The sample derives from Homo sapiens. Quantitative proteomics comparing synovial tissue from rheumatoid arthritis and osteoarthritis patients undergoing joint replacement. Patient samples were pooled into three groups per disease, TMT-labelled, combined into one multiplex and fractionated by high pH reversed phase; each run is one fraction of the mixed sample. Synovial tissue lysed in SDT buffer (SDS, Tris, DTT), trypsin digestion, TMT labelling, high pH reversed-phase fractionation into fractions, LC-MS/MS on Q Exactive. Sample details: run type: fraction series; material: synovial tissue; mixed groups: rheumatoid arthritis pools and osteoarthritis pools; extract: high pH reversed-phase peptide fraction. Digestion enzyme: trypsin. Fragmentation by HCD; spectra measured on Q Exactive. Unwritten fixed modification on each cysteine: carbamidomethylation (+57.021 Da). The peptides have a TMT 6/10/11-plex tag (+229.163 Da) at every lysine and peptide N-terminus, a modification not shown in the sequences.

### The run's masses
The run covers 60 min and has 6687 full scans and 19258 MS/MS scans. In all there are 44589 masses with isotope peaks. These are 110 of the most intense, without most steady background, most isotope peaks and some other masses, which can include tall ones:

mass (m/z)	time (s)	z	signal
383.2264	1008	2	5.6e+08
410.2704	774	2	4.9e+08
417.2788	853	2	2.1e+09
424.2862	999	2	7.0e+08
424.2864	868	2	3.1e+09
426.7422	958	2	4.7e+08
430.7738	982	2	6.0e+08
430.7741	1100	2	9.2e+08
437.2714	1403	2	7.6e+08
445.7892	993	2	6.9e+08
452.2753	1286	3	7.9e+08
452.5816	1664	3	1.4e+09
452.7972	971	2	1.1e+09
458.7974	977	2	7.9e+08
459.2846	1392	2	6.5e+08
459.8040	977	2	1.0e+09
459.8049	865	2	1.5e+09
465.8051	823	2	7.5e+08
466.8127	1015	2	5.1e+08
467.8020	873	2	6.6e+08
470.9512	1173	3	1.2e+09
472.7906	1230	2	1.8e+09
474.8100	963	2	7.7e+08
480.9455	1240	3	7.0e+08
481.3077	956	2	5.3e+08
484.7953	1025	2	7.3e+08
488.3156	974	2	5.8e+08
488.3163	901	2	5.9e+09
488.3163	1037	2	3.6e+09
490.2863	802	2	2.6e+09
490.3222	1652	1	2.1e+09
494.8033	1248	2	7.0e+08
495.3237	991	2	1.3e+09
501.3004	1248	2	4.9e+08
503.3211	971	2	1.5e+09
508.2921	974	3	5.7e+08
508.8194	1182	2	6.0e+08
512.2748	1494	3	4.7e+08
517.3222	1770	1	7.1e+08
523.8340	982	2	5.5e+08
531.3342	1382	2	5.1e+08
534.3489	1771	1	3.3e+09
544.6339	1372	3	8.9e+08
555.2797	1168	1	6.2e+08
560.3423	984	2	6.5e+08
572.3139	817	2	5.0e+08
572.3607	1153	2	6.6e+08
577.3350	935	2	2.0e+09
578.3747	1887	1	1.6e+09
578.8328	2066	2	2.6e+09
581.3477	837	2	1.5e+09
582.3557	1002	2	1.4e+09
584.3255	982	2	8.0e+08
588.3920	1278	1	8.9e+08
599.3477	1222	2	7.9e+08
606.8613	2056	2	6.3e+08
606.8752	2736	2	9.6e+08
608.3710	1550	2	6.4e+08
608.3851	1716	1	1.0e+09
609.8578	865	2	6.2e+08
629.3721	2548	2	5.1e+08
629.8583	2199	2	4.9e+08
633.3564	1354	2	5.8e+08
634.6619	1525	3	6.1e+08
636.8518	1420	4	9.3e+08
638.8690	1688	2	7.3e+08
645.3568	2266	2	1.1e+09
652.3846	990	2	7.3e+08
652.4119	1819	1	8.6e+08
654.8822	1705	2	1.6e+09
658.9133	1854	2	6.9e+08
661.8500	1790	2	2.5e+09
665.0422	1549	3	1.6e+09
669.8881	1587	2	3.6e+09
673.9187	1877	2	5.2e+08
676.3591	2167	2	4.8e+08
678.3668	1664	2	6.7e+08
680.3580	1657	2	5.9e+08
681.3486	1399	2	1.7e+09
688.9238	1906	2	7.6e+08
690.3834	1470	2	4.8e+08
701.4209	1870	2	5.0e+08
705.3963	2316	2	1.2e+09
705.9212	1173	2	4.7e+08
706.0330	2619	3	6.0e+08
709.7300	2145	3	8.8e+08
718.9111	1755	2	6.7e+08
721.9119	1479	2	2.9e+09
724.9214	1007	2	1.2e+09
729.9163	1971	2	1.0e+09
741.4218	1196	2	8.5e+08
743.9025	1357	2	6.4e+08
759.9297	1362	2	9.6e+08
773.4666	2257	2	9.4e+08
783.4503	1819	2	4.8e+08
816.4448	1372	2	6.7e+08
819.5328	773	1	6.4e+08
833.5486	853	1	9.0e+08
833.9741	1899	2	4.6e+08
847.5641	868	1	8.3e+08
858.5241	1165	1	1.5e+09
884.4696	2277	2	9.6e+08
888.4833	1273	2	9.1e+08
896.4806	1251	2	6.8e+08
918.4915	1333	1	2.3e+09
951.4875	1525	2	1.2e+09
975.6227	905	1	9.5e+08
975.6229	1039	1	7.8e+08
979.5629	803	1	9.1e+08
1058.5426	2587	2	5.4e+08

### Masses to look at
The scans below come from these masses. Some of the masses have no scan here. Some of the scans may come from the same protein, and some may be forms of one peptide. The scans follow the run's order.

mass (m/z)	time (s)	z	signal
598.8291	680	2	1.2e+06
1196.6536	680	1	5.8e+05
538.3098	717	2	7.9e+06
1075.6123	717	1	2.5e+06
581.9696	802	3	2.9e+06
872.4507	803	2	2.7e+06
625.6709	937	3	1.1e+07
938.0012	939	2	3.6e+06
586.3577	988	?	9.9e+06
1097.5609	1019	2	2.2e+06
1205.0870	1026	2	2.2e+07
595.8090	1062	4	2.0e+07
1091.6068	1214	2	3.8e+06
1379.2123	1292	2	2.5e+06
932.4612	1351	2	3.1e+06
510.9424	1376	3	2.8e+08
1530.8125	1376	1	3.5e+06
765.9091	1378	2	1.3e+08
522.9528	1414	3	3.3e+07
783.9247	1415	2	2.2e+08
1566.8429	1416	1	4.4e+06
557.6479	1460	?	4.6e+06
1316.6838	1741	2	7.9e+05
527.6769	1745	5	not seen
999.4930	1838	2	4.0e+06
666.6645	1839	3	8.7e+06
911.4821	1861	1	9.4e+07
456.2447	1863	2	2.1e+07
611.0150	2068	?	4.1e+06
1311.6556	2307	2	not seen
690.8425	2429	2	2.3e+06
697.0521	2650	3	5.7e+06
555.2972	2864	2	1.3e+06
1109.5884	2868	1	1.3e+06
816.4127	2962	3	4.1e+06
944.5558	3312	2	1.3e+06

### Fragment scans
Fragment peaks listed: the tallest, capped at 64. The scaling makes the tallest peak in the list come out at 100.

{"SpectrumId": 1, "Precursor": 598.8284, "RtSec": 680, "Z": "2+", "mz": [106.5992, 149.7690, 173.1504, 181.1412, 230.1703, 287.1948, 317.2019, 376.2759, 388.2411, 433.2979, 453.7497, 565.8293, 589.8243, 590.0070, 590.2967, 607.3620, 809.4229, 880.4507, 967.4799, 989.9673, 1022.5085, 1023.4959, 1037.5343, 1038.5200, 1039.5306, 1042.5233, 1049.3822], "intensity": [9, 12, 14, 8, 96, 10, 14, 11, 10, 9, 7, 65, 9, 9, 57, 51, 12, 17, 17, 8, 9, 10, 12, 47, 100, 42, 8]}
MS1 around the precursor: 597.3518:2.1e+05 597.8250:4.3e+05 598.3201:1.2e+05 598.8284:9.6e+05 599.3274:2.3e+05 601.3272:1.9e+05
Sequence: SASDSSGK
Probability: 99%
Ions assigned:
230.1703 → cleaved tag
317.2019 → b1+
376.2759 → y1+
388.2411 → b2+
433.2979 → y2+
589.8243 → p-H2O++
590.2967 → b4+
607.3620 → y4+
809.4229 → y6+
880.4507 → y7+

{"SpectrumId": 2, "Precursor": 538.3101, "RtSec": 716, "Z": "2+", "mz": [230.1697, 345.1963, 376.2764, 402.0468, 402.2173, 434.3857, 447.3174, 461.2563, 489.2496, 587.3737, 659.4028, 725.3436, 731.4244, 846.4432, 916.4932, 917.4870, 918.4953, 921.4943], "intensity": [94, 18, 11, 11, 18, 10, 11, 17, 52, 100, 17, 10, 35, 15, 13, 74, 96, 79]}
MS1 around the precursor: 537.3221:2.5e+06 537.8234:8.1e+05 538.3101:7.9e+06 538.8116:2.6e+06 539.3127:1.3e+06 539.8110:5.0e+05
Sequence: DGSPGGK
Probability: 95%
Ions assigned:
230.1697 → cleaved tag
345.1963 → b1+
376.2764 → y1+
402.2173 → b2+
461.2563 → a3+
489.2496 → b3+
587.3737 → y4+
731.4244 → y6+

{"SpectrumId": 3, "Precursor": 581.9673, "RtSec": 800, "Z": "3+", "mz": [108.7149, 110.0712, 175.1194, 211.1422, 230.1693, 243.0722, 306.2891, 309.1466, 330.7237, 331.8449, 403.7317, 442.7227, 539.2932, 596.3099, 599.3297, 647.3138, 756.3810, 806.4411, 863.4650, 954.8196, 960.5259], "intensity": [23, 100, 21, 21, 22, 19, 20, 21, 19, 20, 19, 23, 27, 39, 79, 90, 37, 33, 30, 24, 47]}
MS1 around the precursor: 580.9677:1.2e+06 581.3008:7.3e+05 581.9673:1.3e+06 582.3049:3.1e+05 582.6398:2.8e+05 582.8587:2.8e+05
Sequence: DGTSGHPGPIGPP(ox)GPR
Probability: 35%
Ions assigned:
110.0712 → imm(H)
175.1194 → y1+
211.1422 → int(PI)
230.1693 → cleaved tag
403.7317 → y8++
539.2932 → y5+
596.3099 → y6+
647.3138 → b5+
806.4411 → y8+
863.4650 → y9+
960.5259 → y10+

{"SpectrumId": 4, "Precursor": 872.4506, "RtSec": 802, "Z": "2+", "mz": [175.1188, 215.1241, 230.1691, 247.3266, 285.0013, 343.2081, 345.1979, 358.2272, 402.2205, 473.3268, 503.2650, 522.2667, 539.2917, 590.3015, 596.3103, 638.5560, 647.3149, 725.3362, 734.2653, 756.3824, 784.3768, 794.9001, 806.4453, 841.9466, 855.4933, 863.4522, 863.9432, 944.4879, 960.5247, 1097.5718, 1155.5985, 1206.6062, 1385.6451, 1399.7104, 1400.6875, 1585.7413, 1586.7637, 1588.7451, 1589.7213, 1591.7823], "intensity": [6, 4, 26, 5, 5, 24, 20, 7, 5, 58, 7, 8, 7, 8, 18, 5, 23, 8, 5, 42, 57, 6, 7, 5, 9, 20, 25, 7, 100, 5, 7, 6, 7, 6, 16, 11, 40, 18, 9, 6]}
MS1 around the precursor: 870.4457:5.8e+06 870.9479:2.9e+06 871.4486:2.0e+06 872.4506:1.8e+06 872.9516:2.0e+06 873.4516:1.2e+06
Sequence: DGTSGHPGPIGPP(ox)GPR
Probability: 65%
Ions assigned:
175.1188 → y1+
230.1691 → cleaved tag
345.1979 → b1+
402.2205 → b2+
503.2650 → b3+
522.2667 → y5-NH3+
539.2917 → y5+
590.3015 → b4+
596.3103 → y6+
647.3149 → b5+
756.3824 → a6+
784.3768 → b6+
806.4453 → y8+
863.4522 → p-H2O++
863.9432 → p-NH3++
960.5247 → y10+
1097.5718 → y11+
1399.7104 → y15+

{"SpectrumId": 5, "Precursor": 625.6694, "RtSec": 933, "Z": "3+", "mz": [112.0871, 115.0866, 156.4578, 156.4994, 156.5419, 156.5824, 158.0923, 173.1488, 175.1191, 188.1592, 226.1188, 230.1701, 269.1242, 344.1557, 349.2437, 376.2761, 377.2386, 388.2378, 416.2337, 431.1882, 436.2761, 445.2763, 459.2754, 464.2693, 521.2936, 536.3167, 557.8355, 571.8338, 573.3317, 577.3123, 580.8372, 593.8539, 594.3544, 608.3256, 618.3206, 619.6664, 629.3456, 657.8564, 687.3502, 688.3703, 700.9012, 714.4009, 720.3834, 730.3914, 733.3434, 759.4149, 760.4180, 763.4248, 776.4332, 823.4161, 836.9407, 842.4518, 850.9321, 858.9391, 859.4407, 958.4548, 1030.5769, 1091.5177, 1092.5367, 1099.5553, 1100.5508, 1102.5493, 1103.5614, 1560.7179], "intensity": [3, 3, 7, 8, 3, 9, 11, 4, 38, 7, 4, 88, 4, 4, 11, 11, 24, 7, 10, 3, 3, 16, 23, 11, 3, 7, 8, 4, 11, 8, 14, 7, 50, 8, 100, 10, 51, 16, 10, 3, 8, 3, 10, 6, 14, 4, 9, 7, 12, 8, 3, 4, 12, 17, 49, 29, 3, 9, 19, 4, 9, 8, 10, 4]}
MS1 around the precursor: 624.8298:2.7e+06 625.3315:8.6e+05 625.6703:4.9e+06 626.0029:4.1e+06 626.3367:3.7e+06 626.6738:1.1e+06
Sequence: GESGKPGAN(deam)GLSGER
Probability: 99%
Ions assigned:
112.0871 → imm(R-NH3)
158.0923 → y1-NH3+
175.1191 → y1+
226.1188 → int(PGA)
230.1701 → cleaved tag
344.1557 → y3-NH3+
388.2378 → a2+
416.2337 → b2+
431.1882 → y4-NH3+
459.2754 → b5++
536.3167 → b7++
571.8338 → b8++
618.3206 → y6+
619.6664 → p-H2O+++
629.3456 → b9++
657.8564 → b10++
714.4009 → b11++
730.3914 → y13++
733.3434 → y7+
850.9321 → b14++
958.4548 → y10+

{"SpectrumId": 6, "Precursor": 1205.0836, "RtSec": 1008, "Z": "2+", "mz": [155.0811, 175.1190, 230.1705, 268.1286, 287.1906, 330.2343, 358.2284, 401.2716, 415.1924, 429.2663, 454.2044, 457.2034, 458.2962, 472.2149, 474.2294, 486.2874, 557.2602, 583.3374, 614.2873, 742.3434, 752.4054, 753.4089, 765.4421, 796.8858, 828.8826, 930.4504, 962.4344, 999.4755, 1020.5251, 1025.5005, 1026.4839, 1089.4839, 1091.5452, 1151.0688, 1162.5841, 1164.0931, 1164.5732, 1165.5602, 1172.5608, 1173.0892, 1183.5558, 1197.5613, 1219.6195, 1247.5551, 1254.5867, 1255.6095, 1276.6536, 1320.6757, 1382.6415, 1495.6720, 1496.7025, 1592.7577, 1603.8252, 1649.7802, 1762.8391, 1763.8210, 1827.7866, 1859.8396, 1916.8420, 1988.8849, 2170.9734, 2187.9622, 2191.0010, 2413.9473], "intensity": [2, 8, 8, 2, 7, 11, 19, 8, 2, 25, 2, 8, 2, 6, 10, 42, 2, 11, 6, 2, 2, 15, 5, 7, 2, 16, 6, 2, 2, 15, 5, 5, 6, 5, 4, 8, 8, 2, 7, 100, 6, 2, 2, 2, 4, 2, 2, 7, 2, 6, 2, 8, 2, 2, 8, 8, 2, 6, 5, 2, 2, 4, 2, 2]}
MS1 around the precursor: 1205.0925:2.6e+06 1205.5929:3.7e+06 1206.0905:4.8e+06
Sequence: GAAGPP(ox)GPP(ox)GAAGTP(ox)GLQGM(ox)P(ox)GER
Probability: 70%
Ions assigned:
155.0811 → int(GP)
175.1190 → y1+
230.1705 → cleaved tag
268.1286 → int(GPP(ox))
287.1906 → b1+
330.2343 → a2+
358.2284 → b2+
401.2716 → a3+
429.2663 → b3+
457.2034 → y4-NH3+
474.2294 → y4+
486.2874 → b4+
583.3374 → b5+
614.2873 → y6-CH4SO+
742.3434 → y7-CH4SO+
753.4089 → b7+
796.8858 → y17-CH4SO++
828.8826 → y17++
930.4504 → y20-CH4SO++
962.4344 → y20++
1020.5251 → b10+
1025.5005 → y10-CH4SO+
1026.4839 → y22++
1089.4839 → y10+
1162.5841 → b12+
1173.0892 → p-CH4SO++
1219.6195 → b13+
1247.5551 → y12+
1320.6757 → b14+
1592.7577 → y17-CH4SO+
1603.8252 → b17+
1649.7802 → y18-CH4SO+
1762.8391 → y19-CH4SO+

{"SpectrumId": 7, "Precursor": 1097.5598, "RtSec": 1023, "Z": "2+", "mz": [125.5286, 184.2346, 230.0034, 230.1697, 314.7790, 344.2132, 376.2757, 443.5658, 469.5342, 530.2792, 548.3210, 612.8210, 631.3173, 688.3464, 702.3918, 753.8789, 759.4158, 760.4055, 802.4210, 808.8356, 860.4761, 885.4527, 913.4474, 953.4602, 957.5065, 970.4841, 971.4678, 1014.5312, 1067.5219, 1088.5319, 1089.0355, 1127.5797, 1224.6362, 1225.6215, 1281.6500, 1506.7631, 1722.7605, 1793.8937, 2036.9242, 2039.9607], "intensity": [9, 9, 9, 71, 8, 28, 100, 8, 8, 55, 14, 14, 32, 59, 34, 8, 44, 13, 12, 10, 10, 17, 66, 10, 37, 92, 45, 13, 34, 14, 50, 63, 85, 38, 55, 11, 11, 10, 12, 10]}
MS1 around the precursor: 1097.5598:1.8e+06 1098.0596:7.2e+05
Sequence: NGETGPQGPP(ox)GPTGPGGDK
Probability: 90%
Ions assigned:
230.1697 → cleaved tag
344.2132 → b1+
376.2757 → y1+
530.2792 → b3+
548.3210 → y3+
612.8210 → y11++
631.3173 → b4+
688.3464 → b5+
702.3918 → y5+
753.8789 → y14++
759.4158 → y6+
860.4761 → y7+
885.4527 → a7+
913.4474 → b7+
953.4602 → b8-NH3+
957.5065 → y8+
970.4841 → b8+
1014.5312 → y9+
1067.5219 → b9+
1088.5319 → p-H2O++
1089.0355 → p-NH3++
1127.5797 → y10+
1224.6362 → y11+
1281.6500 → y12+
1506.7631 → y14+
1793.8937 → y17+

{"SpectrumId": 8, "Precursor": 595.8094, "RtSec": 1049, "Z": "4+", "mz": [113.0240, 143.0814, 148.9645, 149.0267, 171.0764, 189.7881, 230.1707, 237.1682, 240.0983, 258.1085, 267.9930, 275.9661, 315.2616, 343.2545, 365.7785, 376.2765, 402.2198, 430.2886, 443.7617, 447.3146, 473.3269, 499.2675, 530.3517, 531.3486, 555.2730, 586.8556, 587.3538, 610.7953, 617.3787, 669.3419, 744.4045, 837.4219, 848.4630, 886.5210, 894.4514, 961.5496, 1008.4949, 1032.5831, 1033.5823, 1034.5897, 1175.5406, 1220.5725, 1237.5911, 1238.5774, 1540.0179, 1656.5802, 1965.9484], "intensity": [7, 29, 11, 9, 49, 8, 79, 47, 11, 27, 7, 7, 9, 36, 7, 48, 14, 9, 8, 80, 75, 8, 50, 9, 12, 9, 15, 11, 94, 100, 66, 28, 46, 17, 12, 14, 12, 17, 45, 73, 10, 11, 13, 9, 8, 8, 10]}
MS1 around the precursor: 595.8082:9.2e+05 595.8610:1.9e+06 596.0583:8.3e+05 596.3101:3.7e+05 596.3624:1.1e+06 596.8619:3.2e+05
Sequence: DGPP(ox)GPAGNTGAP(ox)GSP(ox)GVSGPK
Probability: 70%
Ions assigned:
143.0814 → int(P(ox)G-CO)
171.0764 → int(P(ox)G)
230.1707 → cleaved tag
237.1682 → y2++
240.0983 → int(P(ox)GS-H2O)
258.1085 → int(P(ox)GS)
376.2765 → y1+
402.2198 → b2+
443.7617 → y7++
473.3269 → y2+
499.2675 → b3+
530.3517 → y3+
617.3787 → y4+
669.3419 → b5+
837.4219 → b7+
886.5210 → y7+
894.4514 → b8+
1008.4949 → b9+
1220.5725 → b12-NH3+
1237.5911 → b12+

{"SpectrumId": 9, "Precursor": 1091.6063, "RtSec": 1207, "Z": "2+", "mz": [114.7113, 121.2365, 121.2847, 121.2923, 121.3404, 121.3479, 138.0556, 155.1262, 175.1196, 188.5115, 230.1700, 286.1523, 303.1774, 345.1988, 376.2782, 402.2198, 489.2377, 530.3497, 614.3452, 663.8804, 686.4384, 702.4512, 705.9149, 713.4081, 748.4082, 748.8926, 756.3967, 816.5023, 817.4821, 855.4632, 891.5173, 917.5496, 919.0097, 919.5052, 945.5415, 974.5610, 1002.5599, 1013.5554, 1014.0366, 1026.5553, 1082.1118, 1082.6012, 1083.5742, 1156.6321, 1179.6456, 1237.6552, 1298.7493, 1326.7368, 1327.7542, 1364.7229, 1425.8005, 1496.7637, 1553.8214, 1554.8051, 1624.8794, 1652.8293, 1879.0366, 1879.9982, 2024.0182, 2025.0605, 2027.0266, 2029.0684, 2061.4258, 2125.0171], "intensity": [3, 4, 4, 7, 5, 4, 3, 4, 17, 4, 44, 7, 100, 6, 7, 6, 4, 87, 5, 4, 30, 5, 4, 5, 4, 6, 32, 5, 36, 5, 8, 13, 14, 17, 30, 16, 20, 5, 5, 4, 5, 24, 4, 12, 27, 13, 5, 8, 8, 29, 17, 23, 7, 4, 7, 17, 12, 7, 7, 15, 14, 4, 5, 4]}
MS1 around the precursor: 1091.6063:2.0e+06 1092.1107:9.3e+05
Sequence: GDKGEPGGPGADGVPGK
Probability: 90%
Ions assigned:
230.1700 → cleaved tag
376.2782 → y1+
402.2198 → b2+
530.3497 → y3+
686.4384 → y5+
748.8926 → b12++
816.5023 → b4+
855.4632 → y7-NH3+
917.5496 → a5+
945.5415 → b5+
1082.6012 → p-H2O++
1156.6321 → b8+
1237.6552 → y12+
1364.7229 → b11-NH3+
1496.7637 → b12+
1553.8214 → b13+
Probable second peptide in the scan: DKDGQPQVVPVAADQR (2+, m/z 1091.10): y1+ 175.1196, y2+ 303.1774, b2+ 702.4512, y7+ 756.3967, b3+ 817.4821, b5+ 1002.5599, y11+ 1179.6456, b8+ 1326.7368, b14+ 1879.0366

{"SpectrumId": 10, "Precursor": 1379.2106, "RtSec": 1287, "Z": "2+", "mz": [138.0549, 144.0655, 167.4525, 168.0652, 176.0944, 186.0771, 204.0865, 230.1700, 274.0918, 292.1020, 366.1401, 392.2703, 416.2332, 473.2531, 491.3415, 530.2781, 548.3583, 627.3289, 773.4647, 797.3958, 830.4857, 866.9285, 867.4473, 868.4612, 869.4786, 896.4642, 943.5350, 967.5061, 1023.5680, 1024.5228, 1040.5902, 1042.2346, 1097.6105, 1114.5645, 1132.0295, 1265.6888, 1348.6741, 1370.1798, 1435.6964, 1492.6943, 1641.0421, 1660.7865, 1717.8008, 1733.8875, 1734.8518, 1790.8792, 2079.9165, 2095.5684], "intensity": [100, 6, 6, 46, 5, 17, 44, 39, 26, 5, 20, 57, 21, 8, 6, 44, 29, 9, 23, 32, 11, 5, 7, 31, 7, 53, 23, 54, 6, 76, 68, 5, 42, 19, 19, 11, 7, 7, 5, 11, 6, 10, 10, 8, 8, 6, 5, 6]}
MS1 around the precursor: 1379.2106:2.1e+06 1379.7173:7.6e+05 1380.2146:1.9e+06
Sequence: none found

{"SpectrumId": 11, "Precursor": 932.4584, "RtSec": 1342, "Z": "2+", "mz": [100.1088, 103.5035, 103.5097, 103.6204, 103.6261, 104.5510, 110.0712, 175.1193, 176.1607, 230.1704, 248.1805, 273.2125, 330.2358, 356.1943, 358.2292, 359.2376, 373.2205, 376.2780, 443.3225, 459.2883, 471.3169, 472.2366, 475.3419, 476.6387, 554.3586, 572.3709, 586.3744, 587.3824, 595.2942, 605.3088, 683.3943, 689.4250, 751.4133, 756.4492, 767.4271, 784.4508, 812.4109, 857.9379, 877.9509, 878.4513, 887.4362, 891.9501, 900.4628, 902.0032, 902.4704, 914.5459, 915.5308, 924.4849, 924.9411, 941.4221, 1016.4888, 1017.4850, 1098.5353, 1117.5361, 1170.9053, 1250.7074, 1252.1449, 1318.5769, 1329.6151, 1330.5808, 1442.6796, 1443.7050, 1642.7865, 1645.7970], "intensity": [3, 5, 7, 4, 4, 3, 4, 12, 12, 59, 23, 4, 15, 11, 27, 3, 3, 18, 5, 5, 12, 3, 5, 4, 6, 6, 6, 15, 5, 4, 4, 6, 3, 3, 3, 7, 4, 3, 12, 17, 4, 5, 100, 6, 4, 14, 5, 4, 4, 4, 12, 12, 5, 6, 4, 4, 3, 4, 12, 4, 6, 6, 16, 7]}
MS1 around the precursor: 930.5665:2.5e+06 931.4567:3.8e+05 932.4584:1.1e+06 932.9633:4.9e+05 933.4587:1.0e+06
Sequence: QLM(ox)ETPANEMTPTR
Probability: 75%
Ions assigned:
175.1193 → y1+
230.1704 → cleaved tag
330.2358 → a1+
356.1943 → y3-NH3+
358.2292 → b1+
373.2205 → y3+
443.3225 → a2+
471.3169 → b2+
605.3088 → y5+
683.3943 → b4-CH4SO+
900.4628 → p-CH4SO++
1016.4888 → y9+
1017.4850 → y9+ M+1
1117.5361 → y10+
1329.6151 → y12-CH4SO+

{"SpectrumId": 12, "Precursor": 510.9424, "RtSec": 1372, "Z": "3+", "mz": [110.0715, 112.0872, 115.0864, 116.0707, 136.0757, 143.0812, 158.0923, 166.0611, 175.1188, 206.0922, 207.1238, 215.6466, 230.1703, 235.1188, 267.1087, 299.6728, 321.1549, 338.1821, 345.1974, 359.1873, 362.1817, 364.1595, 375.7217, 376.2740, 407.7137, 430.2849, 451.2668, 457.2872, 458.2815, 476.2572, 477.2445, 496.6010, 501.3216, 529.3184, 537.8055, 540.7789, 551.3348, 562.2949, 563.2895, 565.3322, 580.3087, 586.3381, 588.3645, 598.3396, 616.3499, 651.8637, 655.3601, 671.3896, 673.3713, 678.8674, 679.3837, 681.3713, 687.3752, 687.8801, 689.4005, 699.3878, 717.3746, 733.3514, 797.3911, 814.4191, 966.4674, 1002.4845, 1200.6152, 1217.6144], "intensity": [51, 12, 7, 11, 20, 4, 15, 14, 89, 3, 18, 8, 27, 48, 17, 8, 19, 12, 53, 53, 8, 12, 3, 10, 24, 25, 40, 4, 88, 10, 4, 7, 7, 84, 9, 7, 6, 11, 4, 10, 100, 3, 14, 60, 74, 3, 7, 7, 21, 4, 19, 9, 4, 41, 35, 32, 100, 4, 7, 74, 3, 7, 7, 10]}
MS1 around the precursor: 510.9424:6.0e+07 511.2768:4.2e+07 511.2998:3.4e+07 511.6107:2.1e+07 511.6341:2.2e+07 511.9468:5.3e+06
Sequence: DIASTPHELYR
Probability: 99%
Ions assigned:
110.0715 → imm(H)
112.0872 → imm(R-NH3)
136.0757 → imm(Y)
158.0923 → y1-NH3+
175.1188 → y1+
207.1238 → int(PH-CO)
230.1703 → cleaved tag
235.1188 → int(PH)
267.1087 → int(HE)
321.1549 → y2-NH3+
338.1821 → y2+
345.1974 → b1+
359.1873 → y5++
364.1595 → int(PHE)
407.7137 → y6++
430.2849 → a2+
451.2668 → y3+
458.2815 → b2+
476.2572 → b7++
477.2445 → int(PHEL)
501.3216 → a3+
529.3184 → b3+
540.7789 → b8++
562.2949 → y4-H2O+
580.3087 → y4+
598.3396 → b4-H2O+
616.3499 → b4+
699.3878 → b5-H2O+
797.3911 → y6-NH3+
814.4191 → y6+

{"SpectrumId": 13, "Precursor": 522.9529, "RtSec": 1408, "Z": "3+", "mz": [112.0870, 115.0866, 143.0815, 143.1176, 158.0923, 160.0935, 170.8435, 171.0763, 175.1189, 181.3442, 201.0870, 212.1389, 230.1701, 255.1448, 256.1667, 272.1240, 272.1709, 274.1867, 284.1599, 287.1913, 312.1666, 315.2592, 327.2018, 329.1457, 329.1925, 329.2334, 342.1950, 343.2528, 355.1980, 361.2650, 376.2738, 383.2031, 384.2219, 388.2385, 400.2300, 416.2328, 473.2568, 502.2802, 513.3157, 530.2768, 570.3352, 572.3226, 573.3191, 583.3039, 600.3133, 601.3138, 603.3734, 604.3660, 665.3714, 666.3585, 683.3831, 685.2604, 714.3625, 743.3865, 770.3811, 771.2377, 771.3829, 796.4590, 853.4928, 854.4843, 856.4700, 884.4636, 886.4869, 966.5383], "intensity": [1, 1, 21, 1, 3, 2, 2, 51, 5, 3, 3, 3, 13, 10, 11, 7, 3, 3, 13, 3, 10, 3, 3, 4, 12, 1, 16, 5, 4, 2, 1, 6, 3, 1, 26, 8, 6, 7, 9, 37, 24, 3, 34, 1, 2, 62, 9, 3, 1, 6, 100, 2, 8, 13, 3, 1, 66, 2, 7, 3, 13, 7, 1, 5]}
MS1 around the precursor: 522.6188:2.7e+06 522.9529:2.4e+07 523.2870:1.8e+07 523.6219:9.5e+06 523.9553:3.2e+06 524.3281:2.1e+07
Sequence: GEGGAP(ox)GLP(ox)GIAGPR
Probability: 90%
Ions assigned:
112.0870 → imm(R-NH3)
143.0815 → int(P(ox)G-CO)
158.0923 → y1-NH3+
171.0763 → int(P(ox)G)
175.1189 → y1+
230.1701 → cleaved tag
255.1448 → y2-NH3+
272.1709 → y2+
284.1599 → int(P(ox)GL)
287.1913 → b1+
312.1666 → y3-NH3+
329.1925 → y3+
342.1950 → y7++
355.1980 → int(AP(ox)GL)
383.2031 → y4-NH3+
388.2385 → a2+
400.2300 → y4+
416.2328 → b2+
473.2568 → b3+
502.2802 → a4+
513.3157 → y5+
530.2768 → b4+
570.3352 → y6+
573.3191 → a5+
583.3039 → b5-H2O+
601.3138 → b5+
666.3585 → y7-NH3+
683.3831 → y7+
714.3625 → b6+
743.3865 → a7+
771.3829 → b7+
796.4590 → y8+
853.4928 → y9+
856.4700 → a8+
884.4636 → b8+
966.5383 → y10+

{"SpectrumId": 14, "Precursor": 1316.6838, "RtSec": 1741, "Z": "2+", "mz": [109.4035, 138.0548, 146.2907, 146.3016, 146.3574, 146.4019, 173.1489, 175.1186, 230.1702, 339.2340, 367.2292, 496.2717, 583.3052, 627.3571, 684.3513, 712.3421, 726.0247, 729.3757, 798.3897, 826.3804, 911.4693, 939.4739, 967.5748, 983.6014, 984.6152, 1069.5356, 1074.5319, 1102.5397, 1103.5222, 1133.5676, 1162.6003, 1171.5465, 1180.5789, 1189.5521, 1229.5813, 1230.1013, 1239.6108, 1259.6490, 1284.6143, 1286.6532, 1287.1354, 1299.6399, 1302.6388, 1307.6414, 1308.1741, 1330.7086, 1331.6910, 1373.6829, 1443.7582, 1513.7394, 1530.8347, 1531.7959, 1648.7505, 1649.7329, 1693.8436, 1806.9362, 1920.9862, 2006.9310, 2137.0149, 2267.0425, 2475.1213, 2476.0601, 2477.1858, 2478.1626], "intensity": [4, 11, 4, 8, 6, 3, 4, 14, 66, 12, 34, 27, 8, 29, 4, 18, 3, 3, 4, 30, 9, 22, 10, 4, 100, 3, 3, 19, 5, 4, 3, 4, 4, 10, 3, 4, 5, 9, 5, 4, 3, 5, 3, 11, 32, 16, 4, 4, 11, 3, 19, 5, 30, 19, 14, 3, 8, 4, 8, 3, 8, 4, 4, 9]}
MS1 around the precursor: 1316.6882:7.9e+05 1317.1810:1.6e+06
Sequence: HESENLYSIACDKPQQVR
Probability: 99%
Ions assigned:
175.1186 → y1+
230.1702 → cleaved tag
339.2340 → a1+
367.2292 → b1+
496.2717 → b2+
583.3052 → b3+
627.3571 → y5+
684.3513 → a4+
712.3421 → b4+
798.3897 → a5+
826.3804 → b5+
939.4739 → b6+
967.5748 → y6-NH3+
984.6152 → y6+
1102.5397 → b7+
1133.5676 → y17++
1171.5465 → b8-H2O+
1189.5521 → b8+
1259.6490 → y8+
1302.6388 → b9+
1308.1741 → p-NH3++
1330.7086 → y9+
1373.6829 → b10+
1530.8347 → y11+
1648.7505 → b12+
1920.9862 → y14+

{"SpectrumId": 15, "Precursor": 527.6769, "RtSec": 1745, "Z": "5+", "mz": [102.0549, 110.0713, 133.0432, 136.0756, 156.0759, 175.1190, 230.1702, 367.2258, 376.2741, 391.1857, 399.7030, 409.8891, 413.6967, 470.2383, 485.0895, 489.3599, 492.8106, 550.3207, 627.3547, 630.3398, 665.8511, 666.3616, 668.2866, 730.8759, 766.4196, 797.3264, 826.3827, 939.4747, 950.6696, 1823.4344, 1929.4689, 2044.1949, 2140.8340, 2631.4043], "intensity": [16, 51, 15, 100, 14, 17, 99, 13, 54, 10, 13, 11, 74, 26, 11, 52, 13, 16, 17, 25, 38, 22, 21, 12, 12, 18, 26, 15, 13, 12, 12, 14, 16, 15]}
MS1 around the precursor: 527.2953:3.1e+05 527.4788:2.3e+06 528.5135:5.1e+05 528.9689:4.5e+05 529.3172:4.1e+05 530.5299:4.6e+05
Sequence: HESENLYSIACDKPQQVR picked at isotope +2
Probability: 99%
Ions assigned:
102.0549 → imm(E)
110.0713 → imm(H)
133.0432 → imm(C(cam))
136.0756 → imm(Y)
175.1190 → y1+
230.1702 → cleaved tag
367.2258 → b1+
413.6967 → b5++
470.2383 → b6++
492.8106 → y6++
550.3207 → y7++
627.3547 → y5+
630.3398 → y8++
665.8511 → y9++
826.3827 → b5+
939.4747 → b6+

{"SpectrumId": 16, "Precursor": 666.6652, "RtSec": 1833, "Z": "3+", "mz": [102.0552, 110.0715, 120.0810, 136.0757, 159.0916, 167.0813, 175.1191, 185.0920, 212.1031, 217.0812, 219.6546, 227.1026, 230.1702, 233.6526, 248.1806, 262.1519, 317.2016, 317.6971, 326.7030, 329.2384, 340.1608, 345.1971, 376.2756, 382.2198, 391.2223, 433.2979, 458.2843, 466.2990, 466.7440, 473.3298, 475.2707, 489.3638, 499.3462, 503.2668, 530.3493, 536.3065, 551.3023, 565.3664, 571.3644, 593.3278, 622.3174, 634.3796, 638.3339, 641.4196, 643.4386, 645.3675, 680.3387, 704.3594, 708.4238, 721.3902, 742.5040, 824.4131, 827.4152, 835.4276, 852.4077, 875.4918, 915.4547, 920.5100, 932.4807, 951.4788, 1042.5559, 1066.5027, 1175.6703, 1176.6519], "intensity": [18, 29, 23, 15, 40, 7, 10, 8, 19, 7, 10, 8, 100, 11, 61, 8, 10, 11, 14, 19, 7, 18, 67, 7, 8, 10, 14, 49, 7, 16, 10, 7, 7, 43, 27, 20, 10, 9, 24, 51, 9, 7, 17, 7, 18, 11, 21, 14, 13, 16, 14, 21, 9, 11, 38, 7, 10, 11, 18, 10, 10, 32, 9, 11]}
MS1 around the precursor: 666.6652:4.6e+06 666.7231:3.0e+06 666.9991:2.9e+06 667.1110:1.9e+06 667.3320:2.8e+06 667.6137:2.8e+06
Sequence: SGEYWVDPNQGCK
Probability: 99%
Ions assigned:
102.0552 → imm(E)
136.0757 → imm(Y)
159.0916 → imm(W)
230.1702 → cleaved tag
317.2016 → b1+
340.1608 → int(PNQ)
376.2756 → y1+
466.7440 → y6++
475.2707 → a3+
503.2668 → b3+
536.3065 → y2+
593.3278 → y3+
704.3594 → y4-NH3+
721.3902 → y4+
824.4131 → a5+
835.4276 → y5+
852.4077 → b5+
915.4547 → y6-NH3+
932.4807 → y6+
951.4788 → b6+
1066.5027 → b7+

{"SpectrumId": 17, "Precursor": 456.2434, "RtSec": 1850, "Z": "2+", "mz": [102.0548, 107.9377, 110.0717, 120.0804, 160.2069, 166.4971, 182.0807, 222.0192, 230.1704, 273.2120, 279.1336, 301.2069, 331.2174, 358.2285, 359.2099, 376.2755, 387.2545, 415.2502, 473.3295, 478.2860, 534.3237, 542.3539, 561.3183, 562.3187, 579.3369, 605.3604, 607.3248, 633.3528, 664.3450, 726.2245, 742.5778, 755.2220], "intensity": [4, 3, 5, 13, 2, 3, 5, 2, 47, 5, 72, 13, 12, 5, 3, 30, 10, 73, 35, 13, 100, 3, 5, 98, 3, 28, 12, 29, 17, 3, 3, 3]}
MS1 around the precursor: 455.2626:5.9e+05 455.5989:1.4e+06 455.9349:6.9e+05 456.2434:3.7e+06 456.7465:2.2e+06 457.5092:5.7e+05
Sequence: AGGFAPY
Probability: 99%
Ions assigned:
120.0804 → imm(F)
182.0807 → y1+
230.1704 → cleaved tag
273.2120 → a1+
279.1336 → y2+
301.2069 → b1+
358.2285 → b2+
387.2545 → a3+
415.2502 → b3+
534.3237 → a4+
562.3187 → b4+
605.3604 → a5+
633.3528 → b5+

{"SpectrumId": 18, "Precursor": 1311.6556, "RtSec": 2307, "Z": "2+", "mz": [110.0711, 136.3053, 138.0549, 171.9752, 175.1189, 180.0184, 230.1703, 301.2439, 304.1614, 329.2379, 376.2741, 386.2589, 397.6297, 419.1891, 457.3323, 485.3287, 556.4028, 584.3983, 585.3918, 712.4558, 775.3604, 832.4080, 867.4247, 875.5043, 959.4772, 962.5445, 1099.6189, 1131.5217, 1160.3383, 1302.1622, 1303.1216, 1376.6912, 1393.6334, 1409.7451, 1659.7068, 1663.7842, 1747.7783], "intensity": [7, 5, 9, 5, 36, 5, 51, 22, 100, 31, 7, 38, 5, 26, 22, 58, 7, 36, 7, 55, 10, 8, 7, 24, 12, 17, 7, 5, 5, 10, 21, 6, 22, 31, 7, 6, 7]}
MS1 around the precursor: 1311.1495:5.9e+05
Sequence: VGVVQYSHEGTFEAIQLDDER picked at isotope +1
Probability: 99%
Ions assigned:
110.0711 → imm(H)
175.1189 → y1+
230.1703 → cleaved tag
301.2439 → a1+
304.1614 → y2+
329.2379 → b1+
386.2589 → b2+
419.1891 → y3+
457.3323 → a3+
485.3287 → b3+
556.4028 → a4+
584.3983 → b4+
712.4558 → b5+
775.3604 → y6+
867.4247 → b14++
875.5043 → b6+
959.4772 → y8+
962.5445 → b7+
1099.6189 → b8+
1302.1622 → p-H2O++

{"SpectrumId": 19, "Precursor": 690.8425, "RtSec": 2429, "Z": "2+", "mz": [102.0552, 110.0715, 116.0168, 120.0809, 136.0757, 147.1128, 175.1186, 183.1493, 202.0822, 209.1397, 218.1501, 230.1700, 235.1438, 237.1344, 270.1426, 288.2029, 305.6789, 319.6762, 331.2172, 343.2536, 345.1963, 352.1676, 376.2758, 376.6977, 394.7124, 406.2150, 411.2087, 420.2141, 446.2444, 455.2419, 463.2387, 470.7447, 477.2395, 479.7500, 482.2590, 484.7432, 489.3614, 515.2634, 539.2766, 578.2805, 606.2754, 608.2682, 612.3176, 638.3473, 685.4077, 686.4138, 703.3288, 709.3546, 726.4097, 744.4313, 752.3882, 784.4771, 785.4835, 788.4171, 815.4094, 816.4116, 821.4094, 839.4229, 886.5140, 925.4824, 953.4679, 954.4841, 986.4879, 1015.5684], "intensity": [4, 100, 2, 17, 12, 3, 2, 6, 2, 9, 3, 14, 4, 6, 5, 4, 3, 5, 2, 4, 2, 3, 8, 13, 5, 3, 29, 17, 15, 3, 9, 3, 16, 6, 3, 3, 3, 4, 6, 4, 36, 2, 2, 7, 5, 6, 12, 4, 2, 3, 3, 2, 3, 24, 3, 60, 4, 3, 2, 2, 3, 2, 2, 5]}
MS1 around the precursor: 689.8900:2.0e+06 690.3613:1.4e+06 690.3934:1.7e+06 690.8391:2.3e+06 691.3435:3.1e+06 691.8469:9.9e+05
Sequence: TDCPIHVYF
Probability: 95%
Ions assigned:
110.0715 → imm(H)
120.0809 → imm(F)
136.0757 → imm(Y)
209.1397 → int(HV-CO)
230.1700 → cleaved tag
237.1344 → int(HV)
331.2172 → b1+
446.2444 → b2+
477.2395 → b6++
578.2805 → a3+
606.2754 → b3+
703.3288 → b4+
788.4171 → a5+
816.4116 → b5+
953.4679 → b6+

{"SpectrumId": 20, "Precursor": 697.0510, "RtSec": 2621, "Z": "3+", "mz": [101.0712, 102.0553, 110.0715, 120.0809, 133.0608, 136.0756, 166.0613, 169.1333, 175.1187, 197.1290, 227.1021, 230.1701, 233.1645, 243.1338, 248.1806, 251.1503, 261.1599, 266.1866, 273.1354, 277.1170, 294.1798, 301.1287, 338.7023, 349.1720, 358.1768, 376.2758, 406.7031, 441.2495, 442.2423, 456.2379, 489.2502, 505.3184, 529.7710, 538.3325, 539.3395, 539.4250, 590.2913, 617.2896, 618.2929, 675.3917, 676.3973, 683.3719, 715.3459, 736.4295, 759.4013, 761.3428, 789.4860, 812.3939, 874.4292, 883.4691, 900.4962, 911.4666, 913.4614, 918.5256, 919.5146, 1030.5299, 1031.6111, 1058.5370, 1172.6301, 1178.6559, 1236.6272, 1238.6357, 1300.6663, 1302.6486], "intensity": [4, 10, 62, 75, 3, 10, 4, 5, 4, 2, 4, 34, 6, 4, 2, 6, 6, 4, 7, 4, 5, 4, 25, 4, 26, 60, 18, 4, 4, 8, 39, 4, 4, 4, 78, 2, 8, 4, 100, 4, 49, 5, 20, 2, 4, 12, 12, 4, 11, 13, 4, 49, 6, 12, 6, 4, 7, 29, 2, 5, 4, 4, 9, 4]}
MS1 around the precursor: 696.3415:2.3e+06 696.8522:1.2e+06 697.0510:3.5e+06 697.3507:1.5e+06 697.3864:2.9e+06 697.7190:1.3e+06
Sequence: GSDEPPVFLEIHYK
Probability: 99%
Ions assigned:
102.0553 → imm(E)
110.0715 → imm(H)
120.0809 → imm(F)
136.0756 → imm(Y)
169.1333 → int(PV-CO)
197.1290 → int(PV)
227.1021 → int(EP)
230.1701 → cleaved tag
233.1645 → int(FL-CO)
243.1338 → int(LE)
251.1503 → int(IH)
261.1599 → int(FL)
273.1354 → int(HY-CO)
294.1798 → int(PPV)
301.1287 → int(HY)
338.7023 → y3++
376.2758 → y1+
441.2495 → int(PPVF)
489.2502 → b3+
539.3395 → y2+
618.2929 → b4+
676.3973 → y3+
683.3719 → int(PPVFLE)
715.3459 → b5+
736.4295 → y10++
789.4860 → y4+
812.3939 → b6+
883.4691 → a7+
911.4666 → b7+
918.5256 → y5+
1031.6111 → y6+
1058.5370 → b8+
1300.6663 → b10+

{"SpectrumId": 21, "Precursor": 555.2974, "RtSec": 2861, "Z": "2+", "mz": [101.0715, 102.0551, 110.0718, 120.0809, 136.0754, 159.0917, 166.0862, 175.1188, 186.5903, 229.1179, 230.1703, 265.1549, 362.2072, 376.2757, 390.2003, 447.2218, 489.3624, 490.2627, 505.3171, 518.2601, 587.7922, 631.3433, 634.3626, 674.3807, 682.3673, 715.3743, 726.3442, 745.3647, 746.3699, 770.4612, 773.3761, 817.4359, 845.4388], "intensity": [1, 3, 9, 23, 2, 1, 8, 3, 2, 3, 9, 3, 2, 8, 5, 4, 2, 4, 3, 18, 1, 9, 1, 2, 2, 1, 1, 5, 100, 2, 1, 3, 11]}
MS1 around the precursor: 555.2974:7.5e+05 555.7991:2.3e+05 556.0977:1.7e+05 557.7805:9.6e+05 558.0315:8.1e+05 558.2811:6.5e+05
Sequence: CGALDVVF
Probability: 99%
Ions assigned:
120.0809 → imm(F)
166.0862 → y1+
229.1179 → int(LD)
230.1703 → cleaved tag
265.1549 → y2+
362.2072 → a1+
390.2003 → b1+
447.2218 → b2+
490.2627 → a3+
518.2601 → b3+
631.3433 → b4+
746.3699 → b5+
845.4388 → b6+

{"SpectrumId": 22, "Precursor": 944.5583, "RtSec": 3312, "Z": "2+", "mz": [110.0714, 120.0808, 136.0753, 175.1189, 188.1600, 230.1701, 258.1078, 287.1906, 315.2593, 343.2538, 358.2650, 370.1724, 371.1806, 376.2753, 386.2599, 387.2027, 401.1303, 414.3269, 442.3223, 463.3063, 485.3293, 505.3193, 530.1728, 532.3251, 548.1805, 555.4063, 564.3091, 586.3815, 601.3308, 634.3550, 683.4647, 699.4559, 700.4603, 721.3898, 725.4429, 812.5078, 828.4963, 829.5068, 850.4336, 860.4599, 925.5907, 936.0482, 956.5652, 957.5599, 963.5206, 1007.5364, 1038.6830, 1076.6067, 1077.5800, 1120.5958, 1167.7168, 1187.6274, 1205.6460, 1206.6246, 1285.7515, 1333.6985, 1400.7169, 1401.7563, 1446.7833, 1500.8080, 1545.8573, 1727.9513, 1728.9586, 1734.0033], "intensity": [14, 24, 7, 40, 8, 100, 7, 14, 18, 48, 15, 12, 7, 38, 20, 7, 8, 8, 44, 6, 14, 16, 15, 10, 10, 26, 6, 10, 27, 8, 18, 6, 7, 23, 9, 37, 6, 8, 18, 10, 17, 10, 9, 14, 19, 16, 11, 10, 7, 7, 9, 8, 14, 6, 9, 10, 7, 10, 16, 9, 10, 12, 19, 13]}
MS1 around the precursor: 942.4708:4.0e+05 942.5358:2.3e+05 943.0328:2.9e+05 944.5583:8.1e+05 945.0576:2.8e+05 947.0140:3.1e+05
Sequence: LVLQEILESEEK
Probability: 99%
Ions assigned:
230.1701 → cleaved tag
258.1078 → int(QE)
315.2593 → a1+
343.2538 → b1+
358.2650 → y1-H2O+
376.2753 → y1+
414.3269 → a2+
442.3223 → b2+
505.3193 → y2+
555.4063 → b3+
634.3550 → y3+
683.4647 → b4+
721.3898 → y4+
812.5078 → b5+
850.4336 → y5+
925.5907 → b6+
936.0482 → p-NH3++
963.5206 → y6+
1038.6830 → b7+
1076.6067 → y7+
1167.7168 → b8+
1187.6274 → y8-H2O+
1205.6460 → y8+
1333.6985 → y9+
1446.7833 → y10+
1545.8573 → y11+

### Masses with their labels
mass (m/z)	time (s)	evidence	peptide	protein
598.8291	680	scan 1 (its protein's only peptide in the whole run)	SASDSSGK	TFG (rests on one peptide)
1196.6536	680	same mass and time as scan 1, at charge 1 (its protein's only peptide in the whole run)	SASDSSGK	TFG (rests on one peptide)
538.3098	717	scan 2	DGSPGGK	COL3A1
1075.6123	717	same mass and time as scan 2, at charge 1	DGSPGGK	COL3A1
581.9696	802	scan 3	DGTSGHPGPIGPP(ox)GPR (only a guess)	COL3A1, if the peptide is right
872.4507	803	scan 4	DGTSGHPGPIGPP(ox)GPR (uncertain)	COL3A1, if the peptide is right
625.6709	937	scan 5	GESGKPGAN(deam)GLSGER	COL3A1
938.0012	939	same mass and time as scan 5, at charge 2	GESGKPGAN(deam)GLSGER	COL3A1
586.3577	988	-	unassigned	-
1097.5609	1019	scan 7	NGETGPQGPP(ox)GPTGPGGDK	COL3A1
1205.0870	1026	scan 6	GAAGPP(ox)GPP(ox)GAAGTP(ox)GLQGM(ox)P(ox)GER (uncertain)	COL3A1, if the peptide is right
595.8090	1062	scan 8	DGPP(ox)GPAGNTGAP(ox)GSP(ox)GVSGPK (uncertain)	COL3A1, if the peptide is right
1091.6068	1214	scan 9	GDKGEPGGPGADGVPGK	COL3A1
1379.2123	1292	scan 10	unassigned	-
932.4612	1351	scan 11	QLM(ox)ETPANEMTPTR (uncertain)	LAP3, if the peptide is right
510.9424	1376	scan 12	DIASTPHELYR	COL6A2
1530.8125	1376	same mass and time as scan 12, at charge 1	DIASTPHELYR	COL6A2
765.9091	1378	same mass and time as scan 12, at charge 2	DIASTPHELYR	COL6A2
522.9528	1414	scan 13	GEGGAP(ox)GLP(ox)GIAGPR	COL3A1
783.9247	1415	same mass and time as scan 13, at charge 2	GEGGAP(ox)GLP(ox)GIAGPR	COL3A1
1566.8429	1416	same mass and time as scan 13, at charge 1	GEGGAP(ox)GLP(ox)GIAGPR	COL3A1
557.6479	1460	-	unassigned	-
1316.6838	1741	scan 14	HESENLYSIACDKPQQVR	COL6A2
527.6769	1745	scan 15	HESENLYSIACDKPQQVR picked at isotope +2	COL6A2
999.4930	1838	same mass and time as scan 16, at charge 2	SGEYWVDPNQGCK	COL3A1
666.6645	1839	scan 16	SGEYWVDPNQGCK	COL3A1
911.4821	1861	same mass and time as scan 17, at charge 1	AGGFAPY	COL3A1
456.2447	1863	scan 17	AGGFAPY	COL3A1
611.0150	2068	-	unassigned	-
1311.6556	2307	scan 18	VGVVQYSHEGTFEAIQLDDER picked at isotope +1	COL6A2
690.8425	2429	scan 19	TDCPIHVYF	COL6A2
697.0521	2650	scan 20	GSDEPPVFLEIHYK	LAP3
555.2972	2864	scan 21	CGALDVVF	COL6A2
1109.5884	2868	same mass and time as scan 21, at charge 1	CGALDVVF	COL6A2
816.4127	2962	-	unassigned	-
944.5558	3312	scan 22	LVLQEILESEEK	PDLIM1

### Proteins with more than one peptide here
- Scans 2, 5, 7, 9, 13, 16 and 17: 7 peptides of Collagen alpha-1(III) chain (COL3A1, P02461). These scans cover residues 611-629, 741-757, 780-794, 978-992, 1025-1031, 1213-1219 and 1274-1286 of its 1466 residues. Scans 3, 4, 6 and 8 may belong here too.
- Scans 12, 14, 15, 18, 19 and 21: 5 peptides of Collagen alpha-2(VI) chain (COL6A2, P12110). These scans cover residues 41-49, 203-213, 611-618, 660-680 and 767-784 of its 1019 residues.